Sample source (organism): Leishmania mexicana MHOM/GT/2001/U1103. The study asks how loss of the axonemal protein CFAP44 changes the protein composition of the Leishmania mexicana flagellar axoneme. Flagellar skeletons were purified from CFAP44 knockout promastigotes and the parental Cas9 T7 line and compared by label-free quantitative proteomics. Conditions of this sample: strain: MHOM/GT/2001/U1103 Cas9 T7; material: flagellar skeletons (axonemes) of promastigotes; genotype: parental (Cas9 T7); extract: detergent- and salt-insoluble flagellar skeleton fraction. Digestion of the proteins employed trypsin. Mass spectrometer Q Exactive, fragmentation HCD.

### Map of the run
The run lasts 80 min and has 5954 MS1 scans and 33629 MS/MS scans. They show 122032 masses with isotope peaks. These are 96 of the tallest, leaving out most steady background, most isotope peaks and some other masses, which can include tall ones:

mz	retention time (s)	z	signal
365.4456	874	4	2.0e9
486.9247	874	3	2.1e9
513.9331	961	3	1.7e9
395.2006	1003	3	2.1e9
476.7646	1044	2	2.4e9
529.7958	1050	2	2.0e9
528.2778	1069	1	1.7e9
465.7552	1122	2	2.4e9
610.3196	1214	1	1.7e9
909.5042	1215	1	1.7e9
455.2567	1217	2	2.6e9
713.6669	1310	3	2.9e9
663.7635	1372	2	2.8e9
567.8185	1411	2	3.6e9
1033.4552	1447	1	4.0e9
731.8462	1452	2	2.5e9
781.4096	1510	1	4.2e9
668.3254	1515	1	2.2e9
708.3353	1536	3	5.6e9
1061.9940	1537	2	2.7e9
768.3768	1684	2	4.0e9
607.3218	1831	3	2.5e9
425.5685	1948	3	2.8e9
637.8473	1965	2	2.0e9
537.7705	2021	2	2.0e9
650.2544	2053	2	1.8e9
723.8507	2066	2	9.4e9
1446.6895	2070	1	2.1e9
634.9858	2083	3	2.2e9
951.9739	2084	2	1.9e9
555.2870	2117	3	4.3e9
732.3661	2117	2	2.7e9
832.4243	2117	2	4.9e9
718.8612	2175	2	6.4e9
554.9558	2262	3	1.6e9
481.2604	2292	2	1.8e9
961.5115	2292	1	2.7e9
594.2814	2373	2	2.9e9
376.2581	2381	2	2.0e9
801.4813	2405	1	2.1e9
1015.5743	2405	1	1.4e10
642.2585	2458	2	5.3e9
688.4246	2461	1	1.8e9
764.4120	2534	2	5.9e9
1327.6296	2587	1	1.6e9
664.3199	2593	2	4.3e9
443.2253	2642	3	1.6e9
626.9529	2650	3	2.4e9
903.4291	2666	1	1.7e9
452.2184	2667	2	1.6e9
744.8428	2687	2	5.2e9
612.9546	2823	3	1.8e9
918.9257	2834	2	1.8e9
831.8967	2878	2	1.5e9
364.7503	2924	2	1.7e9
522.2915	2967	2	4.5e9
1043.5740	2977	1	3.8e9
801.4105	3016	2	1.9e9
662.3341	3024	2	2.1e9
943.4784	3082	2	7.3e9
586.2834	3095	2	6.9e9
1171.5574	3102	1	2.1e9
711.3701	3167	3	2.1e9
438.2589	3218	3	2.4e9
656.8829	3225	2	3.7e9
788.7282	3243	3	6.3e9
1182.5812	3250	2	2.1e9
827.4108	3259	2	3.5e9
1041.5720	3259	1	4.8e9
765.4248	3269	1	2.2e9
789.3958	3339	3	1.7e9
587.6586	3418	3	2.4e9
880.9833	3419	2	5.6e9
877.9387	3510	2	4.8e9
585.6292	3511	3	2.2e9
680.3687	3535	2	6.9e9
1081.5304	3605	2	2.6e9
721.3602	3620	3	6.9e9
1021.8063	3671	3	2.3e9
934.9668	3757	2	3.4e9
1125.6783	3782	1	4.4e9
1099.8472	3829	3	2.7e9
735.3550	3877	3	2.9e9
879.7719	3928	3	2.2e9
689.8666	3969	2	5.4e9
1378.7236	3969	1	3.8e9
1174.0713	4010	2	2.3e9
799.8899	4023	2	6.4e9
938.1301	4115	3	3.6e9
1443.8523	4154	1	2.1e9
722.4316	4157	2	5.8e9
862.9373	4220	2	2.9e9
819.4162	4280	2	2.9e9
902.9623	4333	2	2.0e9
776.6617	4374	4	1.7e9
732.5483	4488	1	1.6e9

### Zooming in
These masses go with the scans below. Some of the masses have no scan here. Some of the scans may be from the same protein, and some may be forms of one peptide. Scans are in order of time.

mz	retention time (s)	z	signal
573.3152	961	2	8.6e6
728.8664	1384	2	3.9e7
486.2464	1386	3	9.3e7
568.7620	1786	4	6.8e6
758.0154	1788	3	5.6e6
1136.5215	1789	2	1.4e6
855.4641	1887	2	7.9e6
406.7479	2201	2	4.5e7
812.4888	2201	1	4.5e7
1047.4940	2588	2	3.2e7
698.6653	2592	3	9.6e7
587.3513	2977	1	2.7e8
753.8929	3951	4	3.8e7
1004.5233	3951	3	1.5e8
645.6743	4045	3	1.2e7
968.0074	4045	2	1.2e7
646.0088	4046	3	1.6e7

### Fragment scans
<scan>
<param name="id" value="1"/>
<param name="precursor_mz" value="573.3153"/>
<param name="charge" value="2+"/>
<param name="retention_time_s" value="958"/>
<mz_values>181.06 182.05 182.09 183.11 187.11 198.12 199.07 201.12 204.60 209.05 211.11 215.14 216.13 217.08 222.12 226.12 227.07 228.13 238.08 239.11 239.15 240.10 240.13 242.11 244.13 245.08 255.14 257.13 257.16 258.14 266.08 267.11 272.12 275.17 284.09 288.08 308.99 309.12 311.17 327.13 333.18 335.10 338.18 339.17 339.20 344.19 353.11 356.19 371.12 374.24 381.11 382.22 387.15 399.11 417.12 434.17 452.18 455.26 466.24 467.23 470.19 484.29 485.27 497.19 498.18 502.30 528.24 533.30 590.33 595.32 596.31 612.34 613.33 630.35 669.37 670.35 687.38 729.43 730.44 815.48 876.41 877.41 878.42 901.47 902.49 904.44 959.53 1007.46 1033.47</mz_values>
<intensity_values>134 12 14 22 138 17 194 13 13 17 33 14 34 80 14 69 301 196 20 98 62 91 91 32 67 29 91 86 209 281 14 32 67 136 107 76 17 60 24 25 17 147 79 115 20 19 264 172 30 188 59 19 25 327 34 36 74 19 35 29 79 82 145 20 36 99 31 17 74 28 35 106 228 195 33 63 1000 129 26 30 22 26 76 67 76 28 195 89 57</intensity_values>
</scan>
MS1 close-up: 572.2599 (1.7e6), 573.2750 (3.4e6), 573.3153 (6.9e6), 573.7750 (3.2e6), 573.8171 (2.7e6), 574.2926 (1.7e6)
Peptide call: no confident match
Seems to contain ions of: EDGDVQQVQK, 2+, precursor 573.27. Ions: 245.08: b2, 275.17: y2, 374.24: y3, 417.12: b4, 502.30: y4, 630.35: y5, 729.43: y6, 901.47: y8

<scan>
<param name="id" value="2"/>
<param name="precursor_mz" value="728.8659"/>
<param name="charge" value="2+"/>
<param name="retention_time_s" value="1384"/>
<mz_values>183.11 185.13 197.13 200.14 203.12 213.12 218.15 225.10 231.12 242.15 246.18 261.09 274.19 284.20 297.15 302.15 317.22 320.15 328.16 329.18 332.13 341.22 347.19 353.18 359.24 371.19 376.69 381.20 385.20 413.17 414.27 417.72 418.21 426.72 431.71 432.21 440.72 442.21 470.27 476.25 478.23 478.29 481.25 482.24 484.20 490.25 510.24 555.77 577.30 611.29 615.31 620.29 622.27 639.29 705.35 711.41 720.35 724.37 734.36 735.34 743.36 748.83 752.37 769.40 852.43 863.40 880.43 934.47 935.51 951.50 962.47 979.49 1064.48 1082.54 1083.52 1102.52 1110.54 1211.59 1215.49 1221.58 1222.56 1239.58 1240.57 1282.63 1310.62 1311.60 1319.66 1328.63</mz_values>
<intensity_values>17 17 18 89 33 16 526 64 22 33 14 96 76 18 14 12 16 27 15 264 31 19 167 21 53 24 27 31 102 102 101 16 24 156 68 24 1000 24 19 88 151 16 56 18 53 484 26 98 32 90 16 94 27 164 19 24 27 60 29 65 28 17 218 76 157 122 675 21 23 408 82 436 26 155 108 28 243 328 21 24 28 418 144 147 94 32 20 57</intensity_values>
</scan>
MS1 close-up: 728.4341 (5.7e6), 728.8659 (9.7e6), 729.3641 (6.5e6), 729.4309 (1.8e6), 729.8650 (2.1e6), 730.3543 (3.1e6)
Peptide call: HSREELQVMEAK, probability 99%
Source protein: Paraflagellar rod protein (LMXM_07_0310, E9AL41)
Fragment assignments: 200.14: y2-18, 203.12: internal-VM-28, 218.15: y2, 225.10: b2, 231.12: internal-VM, 242.15: internal-LQ, 261.09: internal-ME, 329.18: y3-18, 332.13: internal-MEA, 341.22: internal-LQV, 347.19: y3, 353.18: y6(2+), 371.19: internal-ELQ, 376.69: b6(2+), 381.20: b3, 431.71: b7-18(2+), 432.21: b7-17(2+), 440.72: b7(2+), 478.23: y4, 481.25: b8-18(2+), 490.25: b8(2+), 510.24: b4, 555.77: b9(2+), 577.30: y5, 611.29: b10-18(2+), 620.29: b10(2+), 622.27: b5-17, 639.29: b5, 705.35: y6, 720.35: precursor-17(2+), 724.37: a6, 734.36: b6-18, 735.34: b6-17, 752.37: b6, 852.43: a7, 863.40: b7-17, 880.43: b7, 951.50: a8, 962.47: b8-17, 979.49: b8, 1082.54: a9, 1110.54: b9, 1211.59: a10, 1222.56: b10-17, 1239.58: b10, 1282.63: a11, 1310.62: b11, 1319.66: y11

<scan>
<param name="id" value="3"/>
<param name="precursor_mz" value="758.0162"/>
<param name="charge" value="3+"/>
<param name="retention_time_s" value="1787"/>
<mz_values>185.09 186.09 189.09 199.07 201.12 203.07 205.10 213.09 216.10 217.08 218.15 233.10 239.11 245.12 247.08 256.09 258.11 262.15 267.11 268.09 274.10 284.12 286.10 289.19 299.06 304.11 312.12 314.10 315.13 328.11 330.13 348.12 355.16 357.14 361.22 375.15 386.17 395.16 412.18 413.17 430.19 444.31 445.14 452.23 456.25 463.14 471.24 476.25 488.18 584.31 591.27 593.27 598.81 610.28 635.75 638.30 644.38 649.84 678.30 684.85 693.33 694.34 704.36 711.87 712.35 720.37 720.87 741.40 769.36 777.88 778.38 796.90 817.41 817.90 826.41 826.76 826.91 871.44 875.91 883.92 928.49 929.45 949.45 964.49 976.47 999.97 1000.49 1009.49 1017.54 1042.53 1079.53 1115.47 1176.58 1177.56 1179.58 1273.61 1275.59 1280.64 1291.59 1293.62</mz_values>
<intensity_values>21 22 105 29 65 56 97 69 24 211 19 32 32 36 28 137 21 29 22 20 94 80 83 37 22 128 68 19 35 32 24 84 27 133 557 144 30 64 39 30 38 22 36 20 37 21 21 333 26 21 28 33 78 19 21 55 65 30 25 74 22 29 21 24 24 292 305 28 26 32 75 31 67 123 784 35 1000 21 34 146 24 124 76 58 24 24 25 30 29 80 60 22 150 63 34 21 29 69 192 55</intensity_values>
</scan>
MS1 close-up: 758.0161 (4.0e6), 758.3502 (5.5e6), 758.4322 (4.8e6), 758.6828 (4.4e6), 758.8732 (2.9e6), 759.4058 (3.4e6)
Peptide call: ASDTMDPDAATHAQRLDDVSR, probability 99%
Source protein: Paraflagellar rod protein (LMXM_07_0310, E9AL41)
Fragment assignments: 185.09: internal-DP-28, 189.09: internal-DT-28, 199.07: internal-DT-18, 203.07: internal-SD, 205.10: internal-TM-28, 213.09: internal-DP, 217.08: internal-DT, 233.10: internal-TM, 239.11: internal-TH, 245.12: y2-17, 247.08: internal-MD, 256.09: b3-18, 258.11: internal-DAA, 262.15: y2, 274.10: b3, 284.12: internal-PDA, 286.10: internal-SDT-18, 304.11: internal-SDT, 328.11: internal-DPD, 330.13: internal-DDV, 348.12: internal-DTM, 355.16: internal-PDAA, 357.14: b4-18, 361.22: y3, 375.15: b4, 476.25: y4, 488.18: b5-18, 591.27: y5, 593.27: internal-PDAATH, 598.81: y10(2+), 684.85: y12(2+), 704.36: y6, 711.87: y13-17(2+), 720.37: y13(2+), 720.87: y13(2+) M+1, 769.36: y14-17(2+), 777.88: y14(2+), 817.41: y15-18(2+), 817.90: y15-17(2+), 826.41: y15(2+), 826.91: y15(2+) M+1, 883.92: y16(2+), 949.45: y17(2+), 999.97: y18(2+), 1042.53: y9-17, 1179.58: y10-17, 1280.64: y11-17

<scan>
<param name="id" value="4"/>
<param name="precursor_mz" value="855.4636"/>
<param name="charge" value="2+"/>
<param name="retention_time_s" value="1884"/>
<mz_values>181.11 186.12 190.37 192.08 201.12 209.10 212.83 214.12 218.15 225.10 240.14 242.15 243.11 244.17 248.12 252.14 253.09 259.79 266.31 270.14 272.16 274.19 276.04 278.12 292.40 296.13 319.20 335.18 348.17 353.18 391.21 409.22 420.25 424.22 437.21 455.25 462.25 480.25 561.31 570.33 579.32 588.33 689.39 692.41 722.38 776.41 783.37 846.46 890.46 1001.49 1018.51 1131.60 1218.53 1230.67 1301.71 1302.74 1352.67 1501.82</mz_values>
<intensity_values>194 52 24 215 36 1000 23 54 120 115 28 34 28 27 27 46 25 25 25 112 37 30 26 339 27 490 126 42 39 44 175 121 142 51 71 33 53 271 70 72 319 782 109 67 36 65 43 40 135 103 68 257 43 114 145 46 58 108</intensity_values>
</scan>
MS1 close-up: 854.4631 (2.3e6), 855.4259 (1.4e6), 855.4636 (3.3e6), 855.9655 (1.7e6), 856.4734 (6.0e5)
Peptide call: no confident match

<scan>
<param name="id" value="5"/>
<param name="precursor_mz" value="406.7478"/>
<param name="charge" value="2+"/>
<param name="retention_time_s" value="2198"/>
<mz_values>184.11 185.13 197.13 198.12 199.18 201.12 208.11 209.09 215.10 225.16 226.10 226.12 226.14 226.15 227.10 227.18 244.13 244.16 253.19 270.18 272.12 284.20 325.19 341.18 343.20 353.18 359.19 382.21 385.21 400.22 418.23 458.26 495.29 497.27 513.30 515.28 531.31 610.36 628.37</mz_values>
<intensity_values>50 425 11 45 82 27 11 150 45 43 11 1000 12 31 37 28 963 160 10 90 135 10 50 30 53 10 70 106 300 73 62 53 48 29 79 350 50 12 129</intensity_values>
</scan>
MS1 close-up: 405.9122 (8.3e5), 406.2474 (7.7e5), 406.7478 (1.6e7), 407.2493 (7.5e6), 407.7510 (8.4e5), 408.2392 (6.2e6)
Peptide call: ALLGVDKP, probability 99%
Source protein: Paraflagellar rod protein (LMXM_07_0310, E9AL41)
Fragment assignments: 185.13: b2, 226.15: y2-18, 244.16: y2, 270.18: internal-LGV, 272.12: internal-GVD, 284.20: internal-LLG, 341.18: y3-18, 343.20: internal-VDK, 359.19: y3, 385.21: internal-LGVD, 400.22: internal-GVDK, 458.26: y4, 497.27: y5-18, 515.28: y5, 628.37: y6

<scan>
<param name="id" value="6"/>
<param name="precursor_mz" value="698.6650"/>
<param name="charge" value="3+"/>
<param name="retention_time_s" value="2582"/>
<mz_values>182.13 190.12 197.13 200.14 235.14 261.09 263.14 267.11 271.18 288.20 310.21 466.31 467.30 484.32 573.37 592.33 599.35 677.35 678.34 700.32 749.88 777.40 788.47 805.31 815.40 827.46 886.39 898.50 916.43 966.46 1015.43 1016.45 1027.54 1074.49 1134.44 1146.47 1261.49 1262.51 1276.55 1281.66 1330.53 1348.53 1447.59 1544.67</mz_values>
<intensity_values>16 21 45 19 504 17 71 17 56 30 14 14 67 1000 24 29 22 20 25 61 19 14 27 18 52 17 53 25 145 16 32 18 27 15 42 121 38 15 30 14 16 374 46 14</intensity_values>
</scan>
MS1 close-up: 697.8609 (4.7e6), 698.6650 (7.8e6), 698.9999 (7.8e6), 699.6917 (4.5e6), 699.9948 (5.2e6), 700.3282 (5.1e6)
Peptide call: YVSDMEADREAEVDPVLR, probability 99%
Source protein: Paraflagellar rod protein (LMXM_07_0310, E9AL41)
Fragment assignments: 197.13: internal-PV, 235.14: a2, 261.09: internal-ME, 263.14: b2, 271.18: y2-17, 288.20: y2, 310.21: internal-PVL, 466.31: y4-18, 467.30: y4-17, 484.32: y4, 592.33: y10(2+), 599.35: y5, 749.88: y13(2+), 815.40: y14(2+), 827.46: y7, 898.50: y8, 916.43: y16(2+), 1027.54: y9, 1281.66: y11-17

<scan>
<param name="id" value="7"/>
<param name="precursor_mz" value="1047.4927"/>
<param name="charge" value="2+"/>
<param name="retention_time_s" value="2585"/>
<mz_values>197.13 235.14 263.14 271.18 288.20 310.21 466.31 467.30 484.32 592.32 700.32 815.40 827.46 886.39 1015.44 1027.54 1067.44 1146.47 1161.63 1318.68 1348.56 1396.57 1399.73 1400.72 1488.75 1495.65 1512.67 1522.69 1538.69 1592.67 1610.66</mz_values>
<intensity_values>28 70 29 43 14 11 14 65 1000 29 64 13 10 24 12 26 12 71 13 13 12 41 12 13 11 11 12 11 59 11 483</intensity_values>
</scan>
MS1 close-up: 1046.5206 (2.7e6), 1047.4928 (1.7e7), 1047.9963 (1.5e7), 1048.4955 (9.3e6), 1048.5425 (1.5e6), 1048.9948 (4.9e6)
Same neutral mass as scan 6, in a different charge state and at about the same time. Shared peaks include that scan's b2, y2, y4, y7, y9, y10(2+) and y14(2+).
Peptide call: YVSDMEADREAEVDPVLR, probability 99%
Source protein: Paraflagellar rod protein (LMXM_07_0310, E9AL41)
Fragment assignments: 197.13: internal-PV, 235.14: a2, 263.14: b2, 271.18: y2-17, 288.20: y2, 310.21: internal-PVL, 466.31: y4-18, 467.30: y4-17, 484.32: y4, 592.32: y10(2+), 815.40: y14(2+), 827.46: y7, 1027.54: y9, 1067.44: b9, 1396.57: b12, 1495.65: b13, 1592.67: b14-18, 1610.66: b14

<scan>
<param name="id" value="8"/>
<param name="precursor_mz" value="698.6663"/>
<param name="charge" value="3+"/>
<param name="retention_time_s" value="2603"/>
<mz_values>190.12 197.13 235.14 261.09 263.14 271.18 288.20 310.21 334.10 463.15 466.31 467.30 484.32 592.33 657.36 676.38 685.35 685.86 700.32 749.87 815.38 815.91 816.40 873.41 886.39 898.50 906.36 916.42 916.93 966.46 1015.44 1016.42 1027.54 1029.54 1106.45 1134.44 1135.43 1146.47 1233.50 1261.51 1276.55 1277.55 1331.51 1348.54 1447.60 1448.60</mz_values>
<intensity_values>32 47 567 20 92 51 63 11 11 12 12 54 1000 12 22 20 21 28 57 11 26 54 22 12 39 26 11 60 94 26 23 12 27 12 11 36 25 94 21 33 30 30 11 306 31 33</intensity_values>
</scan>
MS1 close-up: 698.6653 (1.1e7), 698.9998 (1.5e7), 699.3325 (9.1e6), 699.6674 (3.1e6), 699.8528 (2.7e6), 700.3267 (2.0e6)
Same precursor as scan 6 and at about the same time. Shared peaks include that scan's b2, y2, y4, y8, y9, y10(2+), y13(2+) and y16(2+).
Peptide call: YVSDMEADREAEVDPVLR, probability 90%
Source protein: Paraflagellar rod protein (LMXM_07_0310, E9AL41)
Fragment assignments: 197.13: internal-PV, 235.14: a2, 261.09: internal-ME, 263.14: b2, 271.18: y2-17, 288.20: y2, 310.21: internal-PVL, 334.10: internal-SDM, 463.15: internal-SDME, 466.31: y4-18, 467.30: y4-17, 484.32: y4, 592.33: y10(2+), 685.35: y12(2+), 685.86: y12(2+) M+1, 749.87: y13(2+), 898.50: y8, 916.42: y16(2+), 916.93: y16(2+) M+1, 1027.54: y9

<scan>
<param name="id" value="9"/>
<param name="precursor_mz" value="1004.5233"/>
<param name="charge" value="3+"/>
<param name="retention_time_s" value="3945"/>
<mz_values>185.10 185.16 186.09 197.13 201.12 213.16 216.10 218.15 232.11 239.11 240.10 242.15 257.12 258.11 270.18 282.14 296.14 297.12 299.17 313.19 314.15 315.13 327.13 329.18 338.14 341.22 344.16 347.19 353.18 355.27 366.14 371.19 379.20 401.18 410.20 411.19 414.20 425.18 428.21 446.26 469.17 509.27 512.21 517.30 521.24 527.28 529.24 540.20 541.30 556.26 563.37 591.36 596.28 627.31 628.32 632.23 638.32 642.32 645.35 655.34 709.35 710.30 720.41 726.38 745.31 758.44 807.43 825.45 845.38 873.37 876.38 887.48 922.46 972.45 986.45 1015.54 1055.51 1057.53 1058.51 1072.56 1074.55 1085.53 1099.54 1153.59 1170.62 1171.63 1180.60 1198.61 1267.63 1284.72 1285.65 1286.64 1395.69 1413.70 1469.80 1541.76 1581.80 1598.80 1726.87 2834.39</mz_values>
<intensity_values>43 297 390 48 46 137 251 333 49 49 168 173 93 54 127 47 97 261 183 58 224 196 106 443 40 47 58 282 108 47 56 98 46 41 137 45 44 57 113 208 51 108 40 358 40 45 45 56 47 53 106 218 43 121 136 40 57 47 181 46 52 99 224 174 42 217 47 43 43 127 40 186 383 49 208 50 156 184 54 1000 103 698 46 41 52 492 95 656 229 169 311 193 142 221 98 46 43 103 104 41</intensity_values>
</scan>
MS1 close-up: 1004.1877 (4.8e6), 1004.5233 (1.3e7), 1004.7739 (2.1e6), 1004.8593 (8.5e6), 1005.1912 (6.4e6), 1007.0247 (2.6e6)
Peptide call: LVGLAHESDYLSQQGQLVGQELQAVEAK with an M+1 precursor, probability 99%
Source protein: Paraflagellar rod protein (LMXM_07_0310, E9AL41)
Fragment assignments: 185.16: a2, 186.09: internal-QG, 201.12: y2-17, 213.16: b2, 216.10: internal-SQ, 218.15: y2, 240.10: internal-QE-18, 242.15: internal-QL, 257.12: internal-QQ, 258.11: internal-QE, 270.18: b3, 297.12: internal-GQE-18, 299.17: internal-GQL, 313.19: internal-LQA, 314.15: internal-QQG, 315.13: internal-GQE, 329.18: y3-18, 338.14: internal-AHE, 341.22: internal-QLV, 344.16: internal-SQQ, 347.19: y3, 353.18: internal-QEL-18, 371.19: internal-QEL, 401.18: internal-SQQG, 414.20: internal-VGQE, 425.18: internal-AHES, 428.21: internal-GQEL, 446.26: y4, 469.17: internal-HESD, 517.30: y5, 563.37: a6, 591.36: b6, 628.32: y6-17, 645.35: y6, 720.41: b7, 758.44: y7, 807.43: b8, 887.48: y8, 922.46: b9, 1015.54: y9, 1057.53: a10, 1072.56: y10, 1085.53: b10, 1170.62: a11, 1171.63: y11, 1180.60: b11-18, 1198.61: b11, 1267.63: b12-18, 1284.72: y12, 1285.65: b12, 1395.69: b13-18, 1413.70: b13, 1469.80: y14, 1541.76: b14, 1598.80: b15

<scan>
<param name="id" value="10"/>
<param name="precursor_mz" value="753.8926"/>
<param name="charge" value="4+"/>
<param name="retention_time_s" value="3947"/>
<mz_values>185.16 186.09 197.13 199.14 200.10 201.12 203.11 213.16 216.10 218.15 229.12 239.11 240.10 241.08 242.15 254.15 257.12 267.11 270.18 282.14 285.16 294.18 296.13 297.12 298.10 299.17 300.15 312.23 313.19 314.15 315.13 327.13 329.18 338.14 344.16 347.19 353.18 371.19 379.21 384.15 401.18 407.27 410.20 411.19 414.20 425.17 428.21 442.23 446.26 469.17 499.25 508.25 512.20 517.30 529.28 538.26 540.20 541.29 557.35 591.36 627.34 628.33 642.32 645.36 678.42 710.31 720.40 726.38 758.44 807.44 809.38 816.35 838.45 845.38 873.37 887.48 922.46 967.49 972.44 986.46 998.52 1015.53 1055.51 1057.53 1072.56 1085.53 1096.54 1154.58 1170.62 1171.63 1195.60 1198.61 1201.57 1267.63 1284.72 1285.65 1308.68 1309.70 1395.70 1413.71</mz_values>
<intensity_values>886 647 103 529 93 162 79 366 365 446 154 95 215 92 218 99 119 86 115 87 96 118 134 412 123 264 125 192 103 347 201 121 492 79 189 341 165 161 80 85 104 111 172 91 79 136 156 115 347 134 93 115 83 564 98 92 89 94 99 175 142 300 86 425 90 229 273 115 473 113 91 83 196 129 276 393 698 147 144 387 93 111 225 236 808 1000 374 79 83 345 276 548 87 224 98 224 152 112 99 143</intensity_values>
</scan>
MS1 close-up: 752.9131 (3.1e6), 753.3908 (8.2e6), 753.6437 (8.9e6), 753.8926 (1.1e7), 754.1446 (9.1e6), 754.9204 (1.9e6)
Peptide call: LVGLAHESDYLSQQGQLVGQELQAVEAK with an M+2 precursor, probability 80%; or LVGLAHESDYLSQQGQ(deam)LVGQELQAVEAK with an M+1 precursor, probability 10%; or LVGLAHESDYLSQQ(deam)GQLVGQELQAVEAK with an M+1 precursor, probability 5%
Either deamidation, or the instrument picked a heavier isotope.
Source protein: Paraflagellar rod protein (LMXM_07_0310, E9AL41)
Fragment assignments (first sequence): 185.16: a2, 186.09: internal-QG, 200.10: internal-QA, 201.12: y2-17, 213.16: b2, 216.10: internal-SQ, 218.15: y2, 229.12: internal-VE, 239.11: internal-HE-28, 242.15: internal-QL, 257.12: internal-QQ, 267.11: internal-HE, 270.18: b3, 285.16: internal-VGQ, 299.17: internal-GQL, 313.19: internal-LQA, 314.15: internal-QQG, 329.18: y3-18, 338.14: internal-AHE, 344.16: internal-SQQ, 347.19: y3, 353.18: internal-QEL-18, 371.19: internal-QEL, 379.21: internal-GLAH, 401.18: internal-SQQG, 414.20: internal-VGQE, 425.17: internal-AHES, 428.21: internal-GQEL, 442.23: internal-ELQA, 446.26: y4, 469.17: internal-HESD, 499.25: internal-QELQ, 517.30: y5, 591.36: b6, 627.34: y6-18, 628.33: y6-17, 645.36: y6, 720.40: b7, 758.44: y7, 887.48: y8, 922.46: b9, 998.52: b19(2+), 1057.53: a10, 1072.56: y10, 1085.53: b10, 1170.62: a11, 1171.63: y11, 1198.61: b11, 1267.63: b12-18, 1284.72: y12, 1285.65: b12, 1395.70: b13-18, 1413.71: b13

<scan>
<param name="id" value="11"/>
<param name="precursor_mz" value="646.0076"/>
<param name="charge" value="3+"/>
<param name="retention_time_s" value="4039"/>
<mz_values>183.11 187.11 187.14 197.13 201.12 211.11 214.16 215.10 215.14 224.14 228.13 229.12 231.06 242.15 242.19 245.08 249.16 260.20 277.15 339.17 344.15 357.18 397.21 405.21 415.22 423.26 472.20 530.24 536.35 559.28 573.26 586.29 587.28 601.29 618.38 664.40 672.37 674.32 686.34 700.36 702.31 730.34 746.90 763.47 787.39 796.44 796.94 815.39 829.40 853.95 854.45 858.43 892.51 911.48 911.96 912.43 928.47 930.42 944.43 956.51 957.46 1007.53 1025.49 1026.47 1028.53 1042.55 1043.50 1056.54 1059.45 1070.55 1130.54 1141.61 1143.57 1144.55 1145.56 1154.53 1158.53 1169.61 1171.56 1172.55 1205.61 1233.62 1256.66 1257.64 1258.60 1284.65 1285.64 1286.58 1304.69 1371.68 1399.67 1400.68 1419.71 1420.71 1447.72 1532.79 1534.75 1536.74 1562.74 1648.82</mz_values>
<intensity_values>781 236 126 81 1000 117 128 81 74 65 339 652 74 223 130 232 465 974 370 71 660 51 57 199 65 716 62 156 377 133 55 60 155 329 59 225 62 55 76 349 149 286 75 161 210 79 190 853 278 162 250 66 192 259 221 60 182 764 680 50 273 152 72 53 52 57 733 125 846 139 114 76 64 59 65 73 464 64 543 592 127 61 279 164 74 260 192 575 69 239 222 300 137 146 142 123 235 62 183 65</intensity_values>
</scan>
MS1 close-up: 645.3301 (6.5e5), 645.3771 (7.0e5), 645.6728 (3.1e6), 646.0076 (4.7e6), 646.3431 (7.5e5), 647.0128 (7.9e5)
Peptide call: LDDVSRELDEVQLYLK with an M+1 precursor, probability 99%
Source protein: Paraflagellar rod protein (LMXM_07_0310, E9AL41)
Fragment assignments: 201.12: a2, 211.11: b2-18, 229.12: b2, 242.19: y2-18, 260.20: y2, 339.17: internal-EVQ-18, 344.15: b3, 357.18: internal-EVQ, 405.21: internal-QLY, 423.26: y3, 472.20: internal-DEVQ, 530.24: b5, 536.35: y4, 664.40: y5, 686.34: b6, 746.90: y12(2+), 763.47: y6, 787.39: a7, 796.44: y13(2+), 796.94: y13(2+) M+1, 815.39: b7, 829.40: b14-18(2+), 853.95: y14(2+), 854.45: y14(2+) M+1, 892.51: y7, 911.48: y15(2+), 928.47: b8, 1007.53: y8, 1025.49: b9-18, 1026.47: b9-17, 1043.50: b9, 1144.55: a10, 1145.56: a10 M+1, 1154.53: b10-18, 1172.55: b10, 1371.68: a12, 1399.67: b12, 1400.68: b12 M+1

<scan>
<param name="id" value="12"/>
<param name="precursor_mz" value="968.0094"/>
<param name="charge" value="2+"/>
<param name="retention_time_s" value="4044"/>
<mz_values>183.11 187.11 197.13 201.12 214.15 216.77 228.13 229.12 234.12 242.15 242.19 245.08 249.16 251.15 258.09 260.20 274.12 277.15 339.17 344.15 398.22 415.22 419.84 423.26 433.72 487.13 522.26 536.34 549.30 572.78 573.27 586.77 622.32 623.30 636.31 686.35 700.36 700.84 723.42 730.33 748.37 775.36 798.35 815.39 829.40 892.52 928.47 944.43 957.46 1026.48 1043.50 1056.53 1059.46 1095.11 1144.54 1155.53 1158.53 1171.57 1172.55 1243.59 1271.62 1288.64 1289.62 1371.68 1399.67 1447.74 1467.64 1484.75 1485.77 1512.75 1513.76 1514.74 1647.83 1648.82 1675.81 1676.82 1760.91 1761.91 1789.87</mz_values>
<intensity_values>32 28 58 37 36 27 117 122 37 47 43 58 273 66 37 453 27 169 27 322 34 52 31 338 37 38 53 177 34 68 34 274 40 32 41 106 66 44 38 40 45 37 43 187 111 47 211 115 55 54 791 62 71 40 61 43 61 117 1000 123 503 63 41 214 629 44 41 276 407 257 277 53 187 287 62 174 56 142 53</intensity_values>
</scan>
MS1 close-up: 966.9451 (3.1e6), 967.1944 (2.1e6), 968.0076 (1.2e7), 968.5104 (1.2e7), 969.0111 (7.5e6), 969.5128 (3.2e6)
Peptide call: LDDVSRELDEVQLYLK, probability 99%
Source protein: Paraflagellar rod protein (LMXM_07_0310, E9AL41)
Fragment assignments: 187.11: internal-VS, 201.12: a2, 214.15: internal-QL-28, 228.13: internal-VQ, 229.12: b2, 242.15: internal-QL, 242.19: y2-18, 245.08: internal-DE, 249.16: internal-LY-28, 260.20: y2, 277.15: internal-LY, 344.15: b3, 423.26: y3, 522.26: b9(2+), 536.34: y4, 586.77: b10(2+), 636.31: b11(2+), 686.35: b6, 748.37: b13-17(2+), 798.35: b7-17, 815.39: b7, 829.40: b14-18(2+), 892.52: y7, 928.47: b8, 1026.48: b9-17, 1043.50: b9, 1144.54: a10, 1155.53: b10-17, 1172.55: b10, 1271.62: b11, 1371.68: a12, 1399.67: b12, 1484.75: a13, 1512.75: b13, 1513.76: b13 M+1, 1675.81: b14

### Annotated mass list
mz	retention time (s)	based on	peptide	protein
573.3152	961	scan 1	not assigned	-
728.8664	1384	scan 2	HSREELQVMEAK	Paraflagellar rod protein (E9AL41)
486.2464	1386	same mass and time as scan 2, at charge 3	HSREELQVMEAK	Paraflagellar rod protein (E9AL41)
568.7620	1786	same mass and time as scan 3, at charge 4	ASDTMDPDAATHAQRLDDVSR	Paraflagellar rod protein (E9AL41)
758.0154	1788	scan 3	ASDTMDPDAATHAQRLDDVSR	Paraflagellar rod protein (E9AL41)
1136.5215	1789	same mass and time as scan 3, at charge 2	ASDTMDPDAATHAQRLDDVSR	Paraflagellar rod protein (E9AL41)
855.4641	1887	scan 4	not assigned	-
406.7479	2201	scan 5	ALLGVDKP	Paraflagellar rod protein (E9AL41)
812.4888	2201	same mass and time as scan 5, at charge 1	ALLGVDKP	Paraflagellar rod protein (E9AL41)
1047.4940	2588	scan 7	YVSDMEADREAEVDPVLR	Paraflagellar rod protein (E9AL41)
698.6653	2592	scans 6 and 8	YVSDMEADREAEVDPVLR	Paraflagellar rod protein (E9AL41)
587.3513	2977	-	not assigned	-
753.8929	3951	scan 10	LVGLAHESDYLSQQGQLVGQELQAVEAK with an M+2 precursor (uncertain)	Paraflagellar rod protein (E9AL41)
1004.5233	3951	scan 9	LVGLAHESDYLSQQGQLVGQELQAVEAK with an M+1 precursor	Paraflagellar rod protein (E9AL41)
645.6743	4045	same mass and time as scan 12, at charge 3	LDDVSRELDEVQLYLK	Paraflagellar rod protein (E9AL41)
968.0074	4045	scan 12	LDDVSRELDEVQLYLK	Paraflagellar rod protein (E9AL41)
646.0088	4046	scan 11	LDDVSRELDEVQLYLK with an M+1 precursor	Paraflagellar rod protein (E9AL41)

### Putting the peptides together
- Scans 2, 3, 5, 6, 7, 8, 9, 10, 11 and 12: 6 peptides of Paraflagellar rod protein (LMXM_07_0310, E9AL41). These scans cover residues 604-652, 748-775, 781-792 and 801-808 of its 808 residues.